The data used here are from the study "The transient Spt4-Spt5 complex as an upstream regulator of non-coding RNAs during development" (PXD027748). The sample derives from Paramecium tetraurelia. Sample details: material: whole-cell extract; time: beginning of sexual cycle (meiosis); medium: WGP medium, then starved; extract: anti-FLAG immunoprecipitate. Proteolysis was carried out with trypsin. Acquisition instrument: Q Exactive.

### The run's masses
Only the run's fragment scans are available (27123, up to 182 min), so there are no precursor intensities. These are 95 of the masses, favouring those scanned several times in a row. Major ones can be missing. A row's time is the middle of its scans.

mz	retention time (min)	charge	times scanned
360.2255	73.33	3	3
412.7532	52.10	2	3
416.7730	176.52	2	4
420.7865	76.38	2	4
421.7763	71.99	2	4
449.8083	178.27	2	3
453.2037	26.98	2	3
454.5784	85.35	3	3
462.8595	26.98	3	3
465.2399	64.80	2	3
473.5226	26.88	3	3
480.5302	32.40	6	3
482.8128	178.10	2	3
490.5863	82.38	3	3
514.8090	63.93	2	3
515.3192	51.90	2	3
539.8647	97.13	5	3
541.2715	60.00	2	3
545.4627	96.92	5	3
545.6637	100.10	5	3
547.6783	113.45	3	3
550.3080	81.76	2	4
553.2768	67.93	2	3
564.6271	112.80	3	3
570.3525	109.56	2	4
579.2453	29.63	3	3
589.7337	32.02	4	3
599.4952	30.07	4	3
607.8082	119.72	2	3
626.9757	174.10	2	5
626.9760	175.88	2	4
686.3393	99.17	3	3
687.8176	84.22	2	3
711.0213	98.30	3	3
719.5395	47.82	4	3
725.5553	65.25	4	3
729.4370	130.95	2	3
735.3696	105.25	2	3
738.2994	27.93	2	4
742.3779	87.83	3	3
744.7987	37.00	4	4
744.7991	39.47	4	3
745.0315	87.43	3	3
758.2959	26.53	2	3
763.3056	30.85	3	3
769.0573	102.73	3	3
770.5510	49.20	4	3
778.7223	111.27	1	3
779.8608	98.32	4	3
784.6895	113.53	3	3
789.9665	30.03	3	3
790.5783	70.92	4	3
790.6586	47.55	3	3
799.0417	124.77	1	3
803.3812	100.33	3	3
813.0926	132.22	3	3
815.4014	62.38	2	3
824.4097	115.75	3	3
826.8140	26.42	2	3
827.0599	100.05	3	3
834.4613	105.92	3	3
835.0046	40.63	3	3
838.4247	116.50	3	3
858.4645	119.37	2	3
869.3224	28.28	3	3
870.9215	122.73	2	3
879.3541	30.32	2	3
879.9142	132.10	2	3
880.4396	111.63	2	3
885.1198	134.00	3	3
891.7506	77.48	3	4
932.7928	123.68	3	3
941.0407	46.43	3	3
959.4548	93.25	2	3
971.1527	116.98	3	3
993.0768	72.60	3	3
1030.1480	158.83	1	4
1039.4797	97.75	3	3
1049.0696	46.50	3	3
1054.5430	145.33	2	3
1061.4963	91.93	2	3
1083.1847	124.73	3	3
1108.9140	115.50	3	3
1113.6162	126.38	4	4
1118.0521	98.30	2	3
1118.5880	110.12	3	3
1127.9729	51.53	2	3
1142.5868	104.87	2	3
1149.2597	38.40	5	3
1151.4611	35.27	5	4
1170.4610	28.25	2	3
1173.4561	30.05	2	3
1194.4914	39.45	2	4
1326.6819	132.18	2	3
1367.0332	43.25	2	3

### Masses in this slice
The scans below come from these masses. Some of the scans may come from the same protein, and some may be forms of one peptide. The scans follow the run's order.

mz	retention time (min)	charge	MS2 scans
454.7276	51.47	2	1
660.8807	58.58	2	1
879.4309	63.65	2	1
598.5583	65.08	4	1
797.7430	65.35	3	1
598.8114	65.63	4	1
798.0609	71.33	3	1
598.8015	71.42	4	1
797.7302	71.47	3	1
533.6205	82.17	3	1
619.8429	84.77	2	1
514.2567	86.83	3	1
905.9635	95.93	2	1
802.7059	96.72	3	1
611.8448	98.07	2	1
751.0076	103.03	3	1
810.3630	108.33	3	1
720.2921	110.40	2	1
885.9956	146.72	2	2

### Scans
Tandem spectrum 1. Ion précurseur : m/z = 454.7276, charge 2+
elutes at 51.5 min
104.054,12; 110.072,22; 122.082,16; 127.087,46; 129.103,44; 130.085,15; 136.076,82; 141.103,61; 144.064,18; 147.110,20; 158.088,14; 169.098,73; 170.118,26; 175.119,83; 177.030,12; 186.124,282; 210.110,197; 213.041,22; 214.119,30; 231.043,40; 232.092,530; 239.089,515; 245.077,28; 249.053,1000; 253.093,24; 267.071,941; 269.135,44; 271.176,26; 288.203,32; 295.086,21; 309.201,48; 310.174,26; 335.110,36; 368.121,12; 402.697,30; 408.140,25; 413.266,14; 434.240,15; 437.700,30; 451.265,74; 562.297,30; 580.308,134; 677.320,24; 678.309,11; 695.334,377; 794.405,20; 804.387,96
Assignment: NVDEYLR
Estimated confidence: confident
Source protein: thioredoxin-dependent peroxiredoxin (GSPATT00025118001, A0EAR7)
Identified fragments: 175.12 is y1 | 288.20 is y2 | 451.27 is y3 | 580.31 is y4 | 695.33 is y5 | 794.41 is y6 | 214.12 is b2 | 271.18 is y2-NH3 | 434.24 is y3-NH3 | 562.30 is y4-H2O | 677.32 is y5-H2O | 678.31 is y5-NH3 | 186.12 is a2 | 408.14 is internal DEY | 136.08 is imm Y

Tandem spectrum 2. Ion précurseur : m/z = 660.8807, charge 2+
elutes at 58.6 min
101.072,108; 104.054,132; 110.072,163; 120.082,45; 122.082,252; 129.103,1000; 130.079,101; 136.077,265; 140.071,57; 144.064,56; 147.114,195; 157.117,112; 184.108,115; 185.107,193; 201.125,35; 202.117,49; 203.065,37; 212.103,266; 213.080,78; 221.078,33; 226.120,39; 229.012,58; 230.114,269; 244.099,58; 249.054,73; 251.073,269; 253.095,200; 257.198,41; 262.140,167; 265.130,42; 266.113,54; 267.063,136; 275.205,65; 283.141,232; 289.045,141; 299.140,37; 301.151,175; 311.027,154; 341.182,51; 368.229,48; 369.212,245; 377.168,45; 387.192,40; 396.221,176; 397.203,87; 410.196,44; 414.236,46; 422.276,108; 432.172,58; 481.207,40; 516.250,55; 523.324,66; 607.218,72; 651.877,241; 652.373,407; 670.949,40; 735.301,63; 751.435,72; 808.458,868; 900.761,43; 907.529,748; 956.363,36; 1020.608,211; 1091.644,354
Assignment: QTAIVGVETFKK
Estimated confidence: confident
Source protein: Elongation factor Tu (GSPATT00026400001, A0EFI6)
Identified fragments: 147.11 is y1 | 275.21 is y2 | 422.28 is y3 | 523.32 is y4 | 652.37 is y5 | 751.44 is y6 | 808.46 is y7 | 907.53 is y8 | 1020.61 is y9 | 1091.64 is y10 | 230.11 is b2 | 301.15 is b3 | 414.24 is b4 | 129.10 is y1-H2O | 257.20 is y2-H2O | 212.10 is b2-H2O | 283.14 is b3-H2O | 396.22 is b4-H2O | 397.20 is b4-NH3 | 101.07 is a1 | 202.12 is a2 | 651.88 is prec-H2O^2 | 120.08 is imm F

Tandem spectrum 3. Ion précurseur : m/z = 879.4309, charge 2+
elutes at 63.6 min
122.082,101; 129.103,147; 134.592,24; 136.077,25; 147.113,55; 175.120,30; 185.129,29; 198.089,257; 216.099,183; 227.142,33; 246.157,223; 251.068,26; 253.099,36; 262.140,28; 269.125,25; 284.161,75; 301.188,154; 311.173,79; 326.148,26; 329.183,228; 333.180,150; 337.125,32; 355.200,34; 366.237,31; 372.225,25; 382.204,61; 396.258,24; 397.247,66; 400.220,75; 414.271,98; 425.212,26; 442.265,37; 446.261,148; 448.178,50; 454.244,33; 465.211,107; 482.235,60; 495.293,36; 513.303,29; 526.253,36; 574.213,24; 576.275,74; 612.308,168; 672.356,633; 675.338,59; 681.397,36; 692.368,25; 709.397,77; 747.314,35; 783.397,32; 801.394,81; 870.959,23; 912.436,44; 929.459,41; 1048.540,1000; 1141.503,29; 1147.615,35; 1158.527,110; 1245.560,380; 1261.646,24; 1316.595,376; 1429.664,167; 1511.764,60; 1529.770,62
Assignment: GSALLASNDQEPELGEK
Estimated confidence: confident
Source protein: Elongation factor Tu (GSPATT00026400001, A0EFI6)
Identified fragments: 147.11 is y1 | 333.18 is y3 | 446.26 is y4 | 672.36 is y6 | 801.39 is y7 | 929.46 is y8 | 1158.53 is y10 | 1245.56 is y11 | 1316.60 is y12 | 216.10 is b3 | 329.18 is b4 | 442.27 is b5 | 513.30 is b6 | 129.10 is y1-H2O | 783.40 is y7-H2O | 912.44 is y8-NH3 | 1141.50 is y10-NH3 | 198.09 is b3-H2O | 311.17 is b4-H2O | 495.29 is b6-H2O | 301.19 is a4 | 414.27 is a5 | 185.13 is internal AL | 526.25 is internal PELGE
Probable co-eluting peptide: KVGPNNVPYIVTNDAR, 2+, precursor 878.97. Ions: 175.12 is y1 | 246.16 is y2 | 576.28 is y5 | 675.34 is y6 | 709.40 is b7 | 1048.54 is y9 | 1147.62 is y10 | 1261.65 is y11 | 1529.77 is y14

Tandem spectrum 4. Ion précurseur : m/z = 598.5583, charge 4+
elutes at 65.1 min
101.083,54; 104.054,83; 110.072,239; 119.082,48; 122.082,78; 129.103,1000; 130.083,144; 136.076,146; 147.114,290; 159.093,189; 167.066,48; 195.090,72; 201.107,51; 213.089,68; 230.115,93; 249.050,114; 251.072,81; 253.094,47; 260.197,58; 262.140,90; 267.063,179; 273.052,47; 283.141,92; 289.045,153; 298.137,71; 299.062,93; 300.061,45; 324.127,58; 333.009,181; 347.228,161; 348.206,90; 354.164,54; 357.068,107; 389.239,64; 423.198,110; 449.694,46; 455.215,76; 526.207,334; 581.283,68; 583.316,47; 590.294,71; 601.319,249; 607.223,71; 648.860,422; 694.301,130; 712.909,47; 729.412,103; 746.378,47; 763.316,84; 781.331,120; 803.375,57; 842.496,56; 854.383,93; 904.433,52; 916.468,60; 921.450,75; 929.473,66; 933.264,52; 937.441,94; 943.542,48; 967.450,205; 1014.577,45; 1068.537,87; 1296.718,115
Assignment: HGEVCPASWKPGQATIKPDIEK
Estimated confidence: confident
Source protein: thioredoxin-dependent peroxiredoxin (GSPATT00025118001, A0EAR7)
Identified fragments: 147.11 is y1 | 389.24 is y3 | 601.32 is y5 | 729.41 is y6 | 842.50 is y7 | 943.54 is y8 | 1014.58 is y9 | 1296.72 is y12 | 648.86 is y12^2 | 712.91 is y13^2 | 195.09 is b2 | 324.13 is b3 | 423.20 is b4 | 526.21 is b5 | 694.30 is b7 | 781.33 is b8 | 129.10 is y1-H2O | 583.32 is y5-H2O | 763.32 is b8-H2O | 283.14 is internal PGQ | 455.22 is internal PDIE | 110.07 is imm H | 159.09 is imm W

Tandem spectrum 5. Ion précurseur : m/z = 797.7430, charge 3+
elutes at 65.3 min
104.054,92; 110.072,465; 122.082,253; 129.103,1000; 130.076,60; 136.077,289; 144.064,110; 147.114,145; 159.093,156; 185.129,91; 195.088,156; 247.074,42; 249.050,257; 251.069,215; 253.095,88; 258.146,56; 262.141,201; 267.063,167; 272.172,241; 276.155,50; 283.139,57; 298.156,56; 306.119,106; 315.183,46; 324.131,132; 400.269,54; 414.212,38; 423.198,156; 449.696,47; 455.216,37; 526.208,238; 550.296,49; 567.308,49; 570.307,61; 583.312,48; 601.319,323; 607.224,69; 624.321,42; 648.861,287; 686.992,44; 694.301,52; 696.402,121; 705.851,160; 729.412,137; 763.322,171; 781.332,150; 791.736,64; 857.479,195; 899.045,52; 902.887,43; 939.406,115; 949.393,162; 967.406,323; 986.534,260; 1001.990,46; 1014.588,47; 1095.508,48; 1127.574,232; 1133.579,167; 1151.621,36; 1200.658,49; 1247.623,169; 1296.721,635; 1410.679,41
The same neutral mass as scan 4, at another charge and at about the same time. Recurring here: that scan's b7, b8, y1, y5, y6, y9, y12 and y12^2.
Assignment: HGEVCPASWKPGQATIKPDIEK
Estimated confidence: confident
Source protein: thioredoxin-dependent peroxiredoxin (GSPATT00025118001, A0EAR7)
Identified fragments: 147.11 is y1 | 276.16 is y2 | 601.32 is y5 | 729.41 is y6 | 1014.59 is y9 | 1296.72 is y12 | 648.86 is y12^2 | 1127.57 is y21^2 | 195.09 is b2 | 324.13 is b3 | 423.20 is b4 | 526.21 is b5 | 694.30 is b7 | 781.33 is b8 | 967.41 is b9 | 1095.51 is b10 | 1001.99 is b19^2 | 129.10 is y1-H2O | 258.15 is y2-H2O | 583.31 is y5-H2O | 306.12 is b3-H2O | 763.32 is b8-H2O | 949.39 is b9-H2O | 791.74 is prec-H2O^3 | 283.14 is internal PGQ | 315.18 is internal WK | 455.22 is internal PDIE | 570.31 is internal PASWK | 110.07 is imm H | 159.09 is imm W

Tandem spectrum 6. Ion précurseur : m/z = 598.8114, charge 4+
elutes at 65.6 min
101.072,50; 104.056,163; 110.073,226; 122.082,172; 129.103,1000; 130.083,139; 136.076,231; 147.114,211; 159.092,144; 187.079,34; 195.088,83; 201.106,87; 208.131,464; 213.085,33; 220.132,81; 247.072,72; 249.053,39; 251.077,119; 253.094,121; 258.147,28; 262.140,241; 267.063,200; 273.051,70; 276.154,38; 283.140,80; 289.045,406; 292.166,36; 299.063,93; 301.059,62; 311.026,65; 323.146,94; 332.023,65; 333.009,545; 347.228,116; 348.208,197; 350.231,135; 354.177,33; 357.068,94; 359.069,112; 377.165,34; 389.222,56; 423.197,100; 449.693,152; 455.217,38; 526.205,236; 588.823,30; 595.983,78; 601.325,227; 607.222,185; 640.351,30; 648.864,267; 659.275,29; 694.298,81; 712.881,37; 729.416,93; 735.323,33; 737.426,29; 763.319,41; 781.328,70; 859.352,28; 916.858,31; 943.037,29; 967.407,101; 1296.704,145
Assignment: HGEVCPASWKPGQATIKPDIEK at M+1
Estimated confidence: confident
Source protein: thioredoxin-dependent peroxiredoxin (GSPATT00025118001, A0EAR7)
Identified fragments: 147.11 is y1 | 276.15 is y2 | 601.33 is y5 | 729.42 is y6 | 1296.70 is y12 | 648.86 is y12^2 | 195.09 is b2 | 423.20 is b4 | 526.21 is b5 | 694.30 is b7 | 781.33 is b8 | 967.41 is b9 | 129.10 is y1-H2O | 258.15 is y2-H2O | 640.35 is y12-NH3^2 | 763.32 is b8-H2O | 283.14 is internal PGQ | 354.18 is internal PGQA | 101.07 is imm Q | 110.07 is imm H | 159.09 is imm W

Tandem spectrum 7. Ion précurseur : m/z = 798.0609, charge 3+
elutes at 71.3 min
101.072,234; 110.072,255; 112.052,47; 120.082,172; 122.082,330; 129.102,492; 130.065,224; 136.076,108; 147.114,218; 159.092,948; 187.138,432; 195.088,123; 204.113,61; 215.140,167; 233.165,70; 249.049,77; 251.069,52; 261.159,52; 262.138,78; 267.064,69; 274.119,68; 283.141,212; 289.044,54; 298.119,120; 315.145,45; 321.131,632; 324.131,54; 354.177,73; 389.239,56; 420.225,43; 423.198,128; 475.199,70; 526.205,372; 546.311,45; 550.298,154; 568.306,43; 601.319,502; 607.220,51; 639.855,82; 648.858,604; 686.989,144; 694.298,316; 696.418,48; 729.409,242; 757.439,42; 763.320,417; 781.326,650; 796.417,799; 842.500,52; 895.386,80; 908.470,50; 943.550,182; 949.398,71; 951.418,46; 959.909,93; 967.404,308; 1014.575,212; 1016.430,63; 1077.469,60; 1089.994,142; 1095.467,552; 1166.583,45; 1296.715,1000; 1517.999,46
Assignment: HGEVCPASWQPGQATIKPDIEK at M+1
Estimated confidence: confident
Source protein: a variant or close relative of thioredoxin-dependent peroxiredoxin (GSPATT00025118001, A0EAR7)
Identified fragments: 147.11 is y1 | 389.24 is y3 | 601.32 is y5 | 729.41 is y6 | 842.50 is y7 | 943.55 is y8 | 1014.58 is y9 | 1296.72 is y12 | 648.86 is y12^2 | 195.09 is b2 | 324.13 is b3 | 423.20 is b4 | 526.21 is b5 | 694.30 is b7 | 781.33 is b8 | 967.40 is b9 | 1095.47 is b10 | 129.10 is y1-H2O | 639.86 is y12-H2O^2 | 763.32 is b8-H2O | 949.40 is b9-H2O | 475.20 is b9-H2O^2 | 1077.47 is b10-H2O | 215.14 is internal TI | 274.12 is internal SW | 283.14 is internal QPG | 315.15 is internal WQ | 354.18 is internal PGQA | 568.31 is internal PGQATI | 101.07 is imm Q | 110.07 is imm H | 159.09 is imm W

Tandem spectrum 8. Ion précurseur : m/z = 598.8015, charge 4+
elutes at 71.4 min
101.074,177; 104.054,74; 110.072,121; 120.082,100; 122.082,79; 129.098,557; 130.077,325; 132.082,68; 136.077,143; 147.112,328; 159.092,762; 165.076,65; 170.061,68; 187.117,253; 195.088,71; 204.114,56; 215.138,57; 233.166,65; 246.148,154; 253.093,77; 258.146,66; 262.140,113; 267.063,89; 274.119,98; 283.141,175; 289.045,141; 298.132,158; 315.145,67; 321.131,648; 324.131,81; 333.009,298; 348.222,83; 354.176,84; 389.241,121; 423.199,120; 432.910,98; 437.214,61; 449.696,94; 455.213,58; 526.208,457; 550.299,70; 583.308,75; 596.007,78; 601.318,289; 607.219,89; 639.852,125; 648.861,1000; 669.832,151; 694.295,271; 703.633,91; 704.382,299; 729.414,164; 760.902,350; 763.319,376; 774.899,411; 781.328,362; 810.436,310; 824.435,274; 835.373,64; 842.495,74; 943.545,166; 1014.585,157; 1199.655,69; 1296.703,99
Assignment: HGEVCPASWQPGQATIKPDIEK at M+1
Estimated confidence: confident
Source protein: a variant or close relative of thioredoxin-dependent peroxiredoxin (GSPATT00025118001, A0EAR7)
Identified fragments: 147.11 is y1 | 389.24 is y3 | 601.32 is y5 | 729.41 is y6 | 842.50 is y7 | 943.55 is y8 | 1014.59 is y9 | 1199.66 is y11 | 1296.70 is y12 | 648.86 is y12^2 | 432.91 is y12^3 | 195.09 is b2 | 324.13 is b3 | 423.20 is b4 | 526.21 is b5 | 694.30 is b7 | 781.33 is b8 | 258.15 is y2-H2O | 583.31 is y5-H2O | 639.85 is y12-H2O^2 | 704.38 is y13-NH3^2 | 763.32 is b8-H2O | 215.14 is internal TI | 274.12 is internal SW | 283.14 is internal QPG | 315.15 is internal WQ | 354.18 is internal PGQA | 455.21 is internal PDIE | 110.07 is imm H | 159.09 is imm W

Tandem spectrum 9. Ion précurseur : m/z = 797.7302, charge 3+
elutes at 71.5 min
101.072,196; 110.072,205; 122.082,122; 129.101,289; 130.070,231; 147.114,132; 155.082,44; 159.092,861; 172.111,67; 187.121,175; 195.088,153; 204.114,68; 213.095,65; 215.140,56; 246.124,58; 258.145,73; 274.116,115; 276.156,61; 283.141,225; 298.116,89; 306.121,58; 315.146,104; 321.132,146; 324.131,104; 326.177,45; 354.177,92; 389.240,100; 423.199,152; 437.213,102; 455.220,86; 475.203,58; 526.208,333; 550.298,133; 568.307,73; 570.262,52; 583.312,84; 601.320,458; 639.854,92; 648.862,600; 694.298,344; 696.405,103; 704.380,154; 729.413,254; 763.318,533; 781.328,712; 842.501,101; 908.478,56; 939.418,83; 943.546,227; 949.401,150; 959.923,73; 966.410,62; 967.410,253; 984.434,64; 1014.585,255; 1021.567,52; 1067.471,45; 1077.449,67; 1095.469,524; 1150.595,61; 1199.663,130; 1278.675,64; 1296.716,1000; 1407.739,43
Assignment: HGEVCPASWQPGQATIKPDIEK
Estimated confidence: confident
Source protein: a variant or close relative of thioredoxin-dependent peroxiredoxin (GSPATT00025118001, A0EAR7)
Identified fragments: 147.11 is y1 | 276.16 is y2 | 389.24 is y3 | 601.32 is y5 | 729.41 is y6 | 842.50 is y7 | 943.55 is y8 | 1014.59 is y9 | 1199.66 is y11 | 1296.72 is y12 | 648.86 is y12^2 | 195.09 is b2 | 324.13 is b3 | 423.20 is b4 | 526.21 is b5 | 694.30 is b7 | 781.33 is b8 | 967.41 is b9 | 1095.47 is b10 | 129.10 is y1-H2O | 258.15 is y2-H2O | 130.07 is y2-NH3^2 | 583.31 is y5-H2O | 639.85 is y12-H2O^2 | 1407.74 is y13-NH3 | 704.38 is y13-NH3^2 | 306.12 is b3-H2O | 763.32 is b8-H2O | 949.40 is b9-H2O | 475.20 is b9-H2O^2 | 1077.45 is b10-H2O | 939.42 is a9 | 1067.47 is a10 | 155.08 is internal PG | 215.14 is internal TI | 246.12 is internal SW-CO | 274.12 is internal SW | 283.14 is internal QPG | 315.15 is internal WQ | 354.18 is internal PGQA | 568.31 is internal PGQATI | 101.07 is imm Q | 110.07 is imm H | 159.09 is imm W

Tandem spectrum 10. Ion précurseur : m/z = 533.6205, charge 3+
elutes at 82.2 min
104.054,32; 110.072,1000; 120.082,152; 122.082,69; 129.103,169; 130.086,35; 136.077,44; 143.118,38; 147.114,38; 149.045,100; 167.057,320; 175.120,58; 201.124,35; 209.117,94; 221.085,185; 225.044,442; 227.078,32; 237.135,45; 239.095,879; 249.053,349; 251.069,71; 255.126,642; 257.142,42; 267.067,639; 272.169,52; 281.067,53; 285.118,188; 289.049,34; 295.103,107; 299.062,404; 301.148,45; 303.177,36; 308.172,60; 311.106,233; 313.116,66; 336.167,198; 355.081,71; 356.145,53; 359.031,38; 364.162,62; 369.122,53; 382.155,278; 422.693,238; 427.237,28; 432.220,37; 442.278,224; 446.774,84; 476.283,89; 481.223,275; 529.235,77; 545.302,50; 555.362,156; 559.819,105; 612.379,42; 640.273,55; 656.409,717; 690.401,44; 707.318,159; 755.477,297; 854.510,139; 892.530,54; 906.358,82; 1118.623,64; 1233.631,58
Assignment: [+42.0106]-MHAVPEHVTIGLPR
Estimated confidence: confident
Source protein: Jacalin-type lectin domain-containing protein (GSPATT00010996001, A0CVL1)
Identified fragments: 175.12 is y1 | 272.17 is y2 | 442.28 is y4 | 555.36 is y5 | 656.41 is y6 | 755.48 is y7 | 892.53 is y8 | 446.77 is y8^2 | 1118.62 is y10 | 559.82 is y10^2 | 382.16 is b3 | 481.22 is b4 | 707.32 is b6 | 422.69 is b7^2 | 308.17 is internal HAV | 364.16 is internal PEH | 104.05 is imm M | 110.07 is imm H

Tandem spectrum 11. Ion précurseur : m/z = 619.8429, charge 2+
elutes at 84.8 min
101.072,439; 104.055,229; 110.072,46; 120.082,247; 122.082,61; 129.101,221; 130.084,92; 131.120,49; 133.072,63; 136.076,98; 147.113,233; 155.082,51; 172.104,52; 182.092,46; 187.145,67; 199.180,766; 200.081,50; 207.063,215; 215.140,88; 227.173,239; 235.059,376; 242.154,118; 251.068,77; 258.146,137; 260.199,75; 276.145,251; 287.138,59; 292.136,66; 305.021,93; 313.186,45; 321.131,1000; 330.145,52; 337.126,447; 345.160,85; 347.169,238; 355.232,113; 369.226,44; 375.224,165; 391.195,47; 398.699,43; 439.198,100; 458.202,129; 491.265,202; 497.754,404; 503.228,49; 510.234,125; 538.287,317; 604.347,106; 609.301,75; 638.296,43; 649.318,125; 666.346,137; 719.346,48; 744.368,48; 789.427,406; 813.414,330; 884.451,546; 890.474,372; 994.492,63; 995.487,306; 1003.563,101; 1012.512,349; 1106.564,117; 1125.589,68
Assignment: LLQAFQYVEK
Estimated confidence: confident
Source protein: thioredoxin-dependent peroxiredoxin (GSPATT00025118001, A0EAR7)
Identified fragments: 147.11 is y1 | 375.22 is y3 | 538.29 is y4 | 666.35 is y5 | 813.41 is y6 | 884.45 is y7 | 1012.51 is y8 | 1125.59 is y9 | 227.17 is b2 | 355.23 is b3 | 129.10 is y1-H2O | 130.08 is y1-NH3 | 258.15 is y2-H2O | 649.32 is y5-NH3 | 398.70 is y6-NH3^2 | 994.49 is y8-H2O | 995.49 is y8-NH3 | 497.75 is y8-H2O^2 | 199.18 is a2 | 313.19 is internal LQA | 347.17 is internal QAF | 391.20 is internal QYV | 439.20 is internal FQY | 510.23 is internal AFQY | 101.07 is imm Q | 120.08 is imm F | 136.08 is imm Y

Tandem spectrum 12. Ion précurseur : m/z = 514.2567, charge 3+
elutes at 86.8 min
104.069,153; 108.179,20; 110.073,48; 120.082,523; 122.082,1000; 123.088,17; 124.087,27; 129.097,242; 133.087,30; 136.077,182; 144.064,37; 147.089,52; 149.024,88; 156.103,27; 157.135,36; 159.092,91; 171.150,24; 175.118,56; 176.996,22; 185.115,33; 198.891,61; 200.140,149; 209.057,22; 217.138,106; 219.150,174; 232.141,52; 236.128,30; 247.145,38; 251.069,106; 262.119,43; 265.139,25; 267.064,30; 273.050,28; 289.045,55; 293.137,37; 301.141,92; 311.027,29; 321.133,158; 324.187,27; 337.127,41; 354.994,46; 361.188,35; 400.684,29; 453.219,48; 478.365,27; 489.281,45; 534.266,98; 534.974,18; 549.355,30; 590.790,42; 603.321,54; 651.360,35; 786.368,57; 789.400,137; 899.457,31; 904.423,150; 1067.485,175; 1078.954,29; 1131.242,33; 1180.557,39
Assignment: VFNLYDWNKEGR
Estimated confidence: confident
Source protein: Calmodulin (GSPATT00010200001, A0CT50)
Identified fragments: 175.12 is y1 | 232.14 is y2 | 489.28 is y4 | 603.32 is y5 | 789.40 is y6 | 904.42 is y7 | 1067.49 is y8 | 247.15 is b2 | 361.19 is b3 | 1180.56 is b9 | 590.79 is b9^2 | 219.15 is a2 | 120.08 is imm F | 136.08 is imm Y | 159.09 is imm W

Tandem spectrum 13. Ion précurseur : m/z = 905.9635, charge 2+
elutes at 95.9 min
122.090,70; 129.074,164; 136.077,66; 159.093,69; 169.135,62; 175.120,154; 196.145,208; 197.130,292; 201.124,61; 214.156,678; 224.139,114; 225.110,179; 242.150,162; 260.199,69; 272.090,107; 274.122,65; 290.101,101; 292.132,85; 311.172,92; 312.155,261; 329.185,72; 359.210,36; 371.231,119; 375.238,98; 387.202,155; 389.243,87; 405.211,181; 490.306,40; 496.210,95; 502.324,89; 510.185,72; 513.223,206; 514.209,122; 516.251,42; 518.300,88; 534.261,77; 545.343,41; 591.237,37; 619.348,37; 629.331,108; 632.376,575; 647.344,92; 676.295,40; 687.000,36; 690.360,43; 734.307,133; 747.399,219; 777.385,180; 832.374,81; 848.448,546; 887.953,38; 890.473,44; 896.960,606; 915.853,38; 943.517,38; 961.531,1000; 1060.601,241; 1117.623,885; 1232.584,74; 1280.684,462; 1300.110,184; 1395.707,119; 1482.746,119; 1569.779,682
Assignment: QISSDYGVLTDSGLSLR
Estimated confidence: confident
Source protein: thioredoxin-dependent peroxiredoxin (GSPATT00025118001, A0EAR7)
Identified fragments: 175.12 is y1 | 375.24 is y3 | 545.34 is y5 | 632.38 is y6 | 747.40 is y7 | 848.45 is y8 | 961.53 is y9 | 1060.60 is y10 | 1117.62 is y11 | 1280.68 is y12 | 1395.71 is y13 | 1482.75 is y14 | 1569.78 is y15 | 242.15 is b2 | 329.19 is b3 | 943.52 is y9-H2O | 224.14 is b2-H2O | 311.17 is b3-H2O | 312.16 is b3-NH3 | 514.21 is b5-NH3 | 676.30 is b6-H2O | 734.31 is b7-NH3 | 832.37 is b8-H2O | 214.16 is a2 | 896.96 is prec-H2O^2 | 201.12 is internal IS | 272.09 is internal SSD-H2O | 290.10 is internal SSD | 371.23 is internal GVLT | 136.08 is imm Y

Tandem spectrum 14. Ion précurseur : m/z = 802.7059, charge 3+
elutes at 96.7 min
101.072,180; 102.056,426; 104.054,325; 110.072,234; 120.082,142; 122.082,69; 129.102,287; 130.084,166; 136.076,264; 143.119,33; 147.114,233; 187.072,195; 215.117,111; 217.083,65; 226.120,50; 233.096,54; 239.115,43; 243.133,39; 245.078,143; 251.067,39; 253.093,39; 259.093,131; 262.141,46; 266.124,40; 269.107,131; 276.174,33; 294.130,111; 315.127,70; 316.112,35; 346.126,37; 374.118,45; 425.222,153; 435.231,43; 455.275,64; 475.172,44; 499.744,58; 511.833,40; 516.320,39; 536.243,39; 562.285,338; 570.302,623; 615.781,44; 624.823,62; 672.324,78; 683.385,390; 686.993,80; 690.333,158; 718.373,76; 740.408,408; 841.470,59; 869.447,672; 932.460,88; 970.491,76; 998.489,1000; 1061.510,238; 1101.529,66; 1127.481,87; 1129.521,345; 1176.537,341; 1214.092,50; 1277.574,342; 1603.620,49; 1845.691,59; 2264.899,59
Assignment: RVAQDLGEEMTDEEIQHMFK
Estimated confidence: confident
Source protein: Calmodulin (GSPATT00010200001, A0CT50)
Identified fragments: 147.11 is y1 | 425.22 is y3 | 562.29 is y4 | 690.33 is y5 | 932.46 is y7 | 1061.51 is y8 | 1176.54 is y9 | 1277.57 is y10 | 455.28 is b4 | 570.30 is b5 | 683.39 is b6 | 740.41 is b7 | 869.45 is b8 | 435.23 is b8^2 | 998.49 is b9 | 499.74 is b9^2 | 1129.52 is b10 | 615.78 is b11^2 | 129.10 is y1-H2O | 130.08 is y1-NH3 | 970.49 is a9 | 1101.53 is a10 | 187.07 is internal GE | 217.08 is internal TD | 233.10 is internal MT | 243.13 is internal EI | 245.08 is internal DE | 259.09 is internal EE | 266.12 is internal QH | 269.11 is internal HM | 315.13 is internal AQD | 316.11 is internal GEE | 346.13 is internal TDE | 374.12 is internal DEE | 101.07 is imm Q | 102.06 is imm E | 104.05 is imm M | 110.07 is imm H | 120.08 is imm F

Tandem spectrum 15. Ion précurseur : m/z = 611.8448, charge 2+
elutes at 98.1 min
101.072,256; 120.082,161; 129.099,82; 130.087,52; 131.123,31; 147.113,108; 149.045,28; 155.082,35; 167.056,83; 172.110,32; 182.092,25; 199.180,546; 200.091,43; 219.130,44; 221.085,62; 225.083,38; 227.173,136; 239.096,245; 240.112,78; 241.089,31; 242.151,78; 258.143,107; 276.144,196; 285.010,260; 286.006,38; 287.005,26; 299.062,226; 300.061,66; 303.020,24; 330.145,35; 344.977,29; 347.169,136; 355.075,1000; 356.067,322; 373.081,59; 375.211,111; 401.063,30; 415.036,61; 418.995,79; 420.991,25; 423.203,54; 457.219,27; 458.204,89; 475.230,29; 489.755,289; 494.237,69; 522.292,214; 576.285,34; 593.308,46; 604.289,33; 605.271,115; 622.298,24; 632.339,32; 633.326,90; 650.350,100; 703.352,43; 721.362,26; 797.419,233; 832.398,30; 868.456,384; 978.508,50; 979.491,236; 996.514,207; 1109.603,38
Assignment: LLQAFQFVEK
Estimated confidence: confident
Source protein: a variant or close relative of thioredoxin-dependent peroxiredoxin (GSPATT00025118001, A0EAR7)
Identified fragments: 147.11 is y1 | 522.29 is y4 | 650.35 is y5 | 797.42 is y6 | 868.46 is y7 | 996.51 is y8 | 1109.60 is y9 | 227.17 is b2 | 130.09 is y1-NH3 | 258.14 is y2-H2O | 632.34 is y5-H2O | 633.33 is y5-NH3 | 978.51 is y8-H2O | 979.49 is y8-NH3 | 489.76 is y8-H2O^2 | 199.18 is a2 | 347.17 is internal QAF | 423.20 is internal FQF | 475.23 is internal QAFQ | 494.24 is internal AFQF | 120.08 is imm F

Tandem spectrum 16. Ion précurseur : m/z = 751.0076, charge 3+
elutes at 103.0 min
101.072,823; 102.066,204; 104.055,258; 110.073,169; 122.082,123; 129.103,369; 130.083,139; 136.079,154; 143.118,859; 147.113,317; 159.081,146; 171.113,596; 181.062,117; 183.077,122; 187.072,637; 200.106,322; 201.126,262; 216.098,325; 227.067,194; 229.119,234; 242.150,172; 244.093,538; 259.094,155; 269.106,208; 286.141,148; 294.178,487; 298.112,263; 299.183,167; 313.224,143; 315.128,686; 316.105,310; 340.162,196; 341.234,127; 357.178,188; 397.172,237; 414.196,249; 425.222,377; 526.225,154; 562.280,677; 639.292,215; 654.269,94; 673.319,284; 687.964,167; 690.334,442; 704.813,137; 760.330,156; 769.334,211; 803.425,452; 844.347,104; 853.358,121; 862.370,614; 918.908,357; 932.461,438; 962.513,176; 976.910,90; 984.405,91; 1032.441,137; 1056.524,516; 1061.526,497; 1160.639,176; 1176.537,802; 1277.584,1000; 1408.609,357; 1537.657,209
Assignment: VAQDLGEEMTDEEIQHMFK at M+1
Estimated confidence: confident
Source protein: Calmodulin (GSPATT00010200001, A0CT50)
Identified fragments: 147.11 is y1 | 294.18 is y2 | 425.22 is y3 | 562.28 is y4 | 690.33 is y5 | 803.43 is y6 | 932.46 is y7 | 1061.53 is y8 | 1176.54 is y9 | 1277.58 is y10 | 639.29 is y10^2 | 1408.61 is y11 | 704.81 is y11^2 | 1537.66 is y12 | 769.33 is y12^2 | 862.37 is y14^2 | 918.91 is y15^2 | 171.11 is b2 | 414.20 is b4 | 129.10 is y1-H2O | 673.32 is y5-NH3 | 760.33 is y12-H2O^2 | 853.36 is y14-H2O^2 | 397.17 is b4-NH3 | 143.12 is a2 | 187.07 is internal GE | 216.10 is internal QD-CO | 229.12 is internal DL | 242.15 is internal IQ | 244.09 is internal QD | 259.09 is internal EE | 269.11 is internal HM | 286.14 is internal DLG | 315.13 is internal AQD | 357.18 is internal QDL | 104.06 is imm M | 110.07 is imm H

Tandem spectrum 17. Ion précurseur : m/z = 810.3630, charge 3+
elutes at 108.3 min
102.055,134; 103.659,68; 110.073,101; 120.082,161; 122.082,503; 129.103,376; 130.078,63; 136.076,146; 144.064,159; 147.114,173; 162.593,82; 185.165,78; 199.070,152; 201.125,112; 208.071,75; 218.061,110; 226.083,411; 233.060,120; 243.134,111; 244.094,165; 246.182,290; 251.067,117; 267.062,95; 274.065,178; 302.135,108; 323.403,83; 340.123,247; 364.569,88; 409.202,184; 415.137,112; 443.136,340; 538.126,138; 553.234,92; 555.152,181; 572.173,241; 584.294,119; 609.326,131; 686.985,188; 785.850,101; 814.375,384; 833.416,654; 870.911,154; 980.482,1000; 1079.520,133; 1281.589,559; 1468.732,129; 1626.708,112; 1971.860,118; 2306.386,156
Assignment: ENNCEVLGCSVDSVFSHAEYVK
Estimated confidence: fairly confident
Source protein: thioredoxin-dependent peroxiredoxin (GSPATT00025118001, A0EAR7)
Identified fragments: 147.11 is y1 | 246.18 is y2 | 609.33 is y5 | 833.42 is y7 | 980.48 is y8 | 785.85 is y14^2 | 814.38 is y15^2 | 870.91 is y16^2 | 244.09 is b2 | 129.10 is y1-H2O | 226.08 is b2-H2O | 340.12 is b3-H2O | 443.14 is b4-H2O | 572.17 is b5-H2O | 102.06 is a1 | 218.06 is internal NC | 233.06 is internal CE | 302.14 is internal SVD | 110.07 is imm H | 120.08 is imm F | 136.08 is imm Y

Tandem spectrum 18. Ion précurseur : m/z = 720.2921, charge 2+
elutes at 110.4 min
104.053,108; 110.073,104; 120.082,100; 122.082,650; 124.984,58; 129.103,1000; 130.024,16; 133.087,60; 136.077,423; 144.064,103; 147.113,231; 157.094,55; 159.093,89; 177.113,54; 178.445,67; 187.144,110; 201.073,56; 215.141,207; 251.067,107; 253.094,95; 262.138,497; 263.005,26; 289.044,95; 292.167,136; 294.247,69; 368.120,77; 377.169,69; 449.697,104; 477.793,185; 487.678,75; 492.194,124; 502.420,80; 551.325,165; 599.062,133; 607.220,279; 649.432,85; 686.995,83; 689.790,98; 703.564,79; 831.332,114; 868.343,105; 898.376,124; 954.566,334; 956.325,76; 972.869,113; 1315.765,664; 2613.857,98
Assignment: unidentified

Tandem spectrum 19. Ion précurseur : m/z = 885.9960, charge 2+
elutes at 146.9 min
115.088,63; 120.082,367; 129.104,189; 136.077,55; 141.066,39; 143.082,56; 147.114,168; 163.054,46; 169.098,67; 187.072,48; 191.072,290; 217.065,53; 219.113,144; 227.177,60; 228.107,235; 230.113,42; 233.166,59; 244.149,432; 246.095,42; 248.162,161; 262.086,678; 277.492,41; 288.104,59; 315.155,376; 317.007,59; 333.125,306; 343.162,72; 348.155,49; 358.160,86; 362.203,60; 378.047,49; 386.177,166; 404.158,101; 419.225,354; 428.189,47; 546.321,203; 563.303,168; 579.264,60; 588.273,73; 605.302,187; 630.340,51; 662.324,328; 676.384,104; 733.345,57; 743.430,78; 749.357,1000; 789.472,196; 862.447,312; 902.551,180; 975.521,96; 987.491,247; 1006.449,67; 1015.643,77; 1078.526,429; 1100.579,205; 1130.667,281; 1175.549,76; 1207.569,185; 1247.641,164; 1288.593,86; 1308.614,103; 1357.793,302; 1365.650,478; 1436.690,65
Assignment: ADGGLGGLDILLLSDLTK
Estimated confidence: confident
Source protein: thioredoxin-dependent peroxiredoxin (GSPATT00025118001, A0EAR7)
Identified fragments: 147.11 is y1 | 248.16 is y2 | 563.30 is y5 | 676.38 is y6 | 789.47 is y7 | 902.55 is y8 | 1015.64 is y9 | 1130.67 is y10 | 1357.79 is y13 | 187.07 is b2 | 129.10 is y1-H2O
Probable co-eluting peptide: SCAAAGTECLISGWGNTK, 2+, precursor 884.90. Ions: 262.09 is b3 | 333.13 is b4 | 362.20 is y3 | 404.16 is b5 | 419.23 is y4 | 605.30 is y5 | 662.32 is y6 | 749.36 is y7 | 862.45 is y8 | 975.52 is y9 | 1365.65 is y13 | 1436.69 is y14

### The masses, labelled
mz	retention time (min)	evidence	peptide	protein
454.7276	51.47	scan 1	NVDEYLR	thioredoxin-dependent peroxiredoxin (A0EAR7)
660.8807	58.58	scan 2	QTAIVGVETFKK	Elongation factor Tu (A0EFI6)
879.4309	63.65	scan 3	GSALLASNDQEPELGEK	Elongation factor Tu (A0EFI6)
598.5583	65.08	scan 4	HGEVCPASWKPGQATIKPDIEK	thioredoxin-dependent peroxiredoxin (A0EAR7)
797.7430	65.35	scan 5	HGEVCPASWKPGQATIKPDIEK	thioredoxin-dependent peroxiredoxin (A0EAR7)
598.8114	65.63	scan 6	HGEVCPASWKPGQATIKPDIEK at M+1	thioredoxin-dependent peroxiredoxin (A0EAR7)
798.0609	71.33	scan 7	HGEVCPASWQPGQATIKPDIEK at M+1	a variant or close relative of thioredoxin-dependent peroxiredoxin (A0EAR7)
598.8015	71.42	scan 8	HGEVCPASWQPGQATIKPDIEK at M+1	a variant or close relative of thioredoxin-dependent peroxiredoxin (A0EAR7)
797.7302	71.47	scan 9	HGEVCPASWQPGQATIKPDIEK	a variant or close relative of thioredoxin-dependent peroxiredoxin (A0EAR7)
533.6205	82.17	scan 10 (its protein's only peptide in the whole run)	[+42.0106]-MHAVPEHVTIGLPR	Jacalin-type lectin domain-containing protein (A0CVL1) (rests on one peptide)
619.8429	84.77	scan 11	LLQAFQYVEK	thioredoxin-dependent peroxiredoxin (A0EAR7)
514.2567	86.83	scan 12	VFNLYDWNKEGR	Calmodulin (A0CT50)
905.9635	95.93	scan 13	QISSDYGVLTDSGLSLR	thioredoxin-dependent peroxiredoxin (A0EAR7)
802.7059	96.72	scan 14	RVAQDLGEEMTDEEIQHMFK	Calmodulin (A0CT50)
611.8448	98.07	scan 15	LLQAFQFVEK	a variant or close relative of thioredoxin-dependent peroxiredoxin (A0EAR7)
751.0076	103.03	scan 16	VAQDLGEEMTDEEIQHMFK at M+1	Calmodulin (A0CT50)
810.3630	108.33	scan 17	ENNCEVLGCSVDSVFSHAEYVK	thioredoxin-dependent peroxiredoxin (A0EAR7)
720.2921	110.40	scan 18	unassigned	-
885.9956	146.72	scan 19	ADGGLGGLDILLLSDLTK	thioredoxin-dependent peroxiredoxin (A0EAR7)

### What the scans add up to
- Scans 1, 4, 5, 6, 7, 8, 9, 11, 13, 15, 17 and 19: 8 peptides of thioredoxin-dependent peroxiredoxin (GSPATT00025118001, A0EAR7) or of its close relatives.
- Scans 2 and 3: 2 peptides of Elongation factor Tu (GSPATT00026400001, A0EFI6). These scans cover residues 192-208 and 274-285 of its 471 residues.
- Scans 12, 14 and 16: 3 peptides of Calmodulin (GSPATT00010200001, A0CT50). These scans cover residues 147-158 and 166-185 of its 212 residues.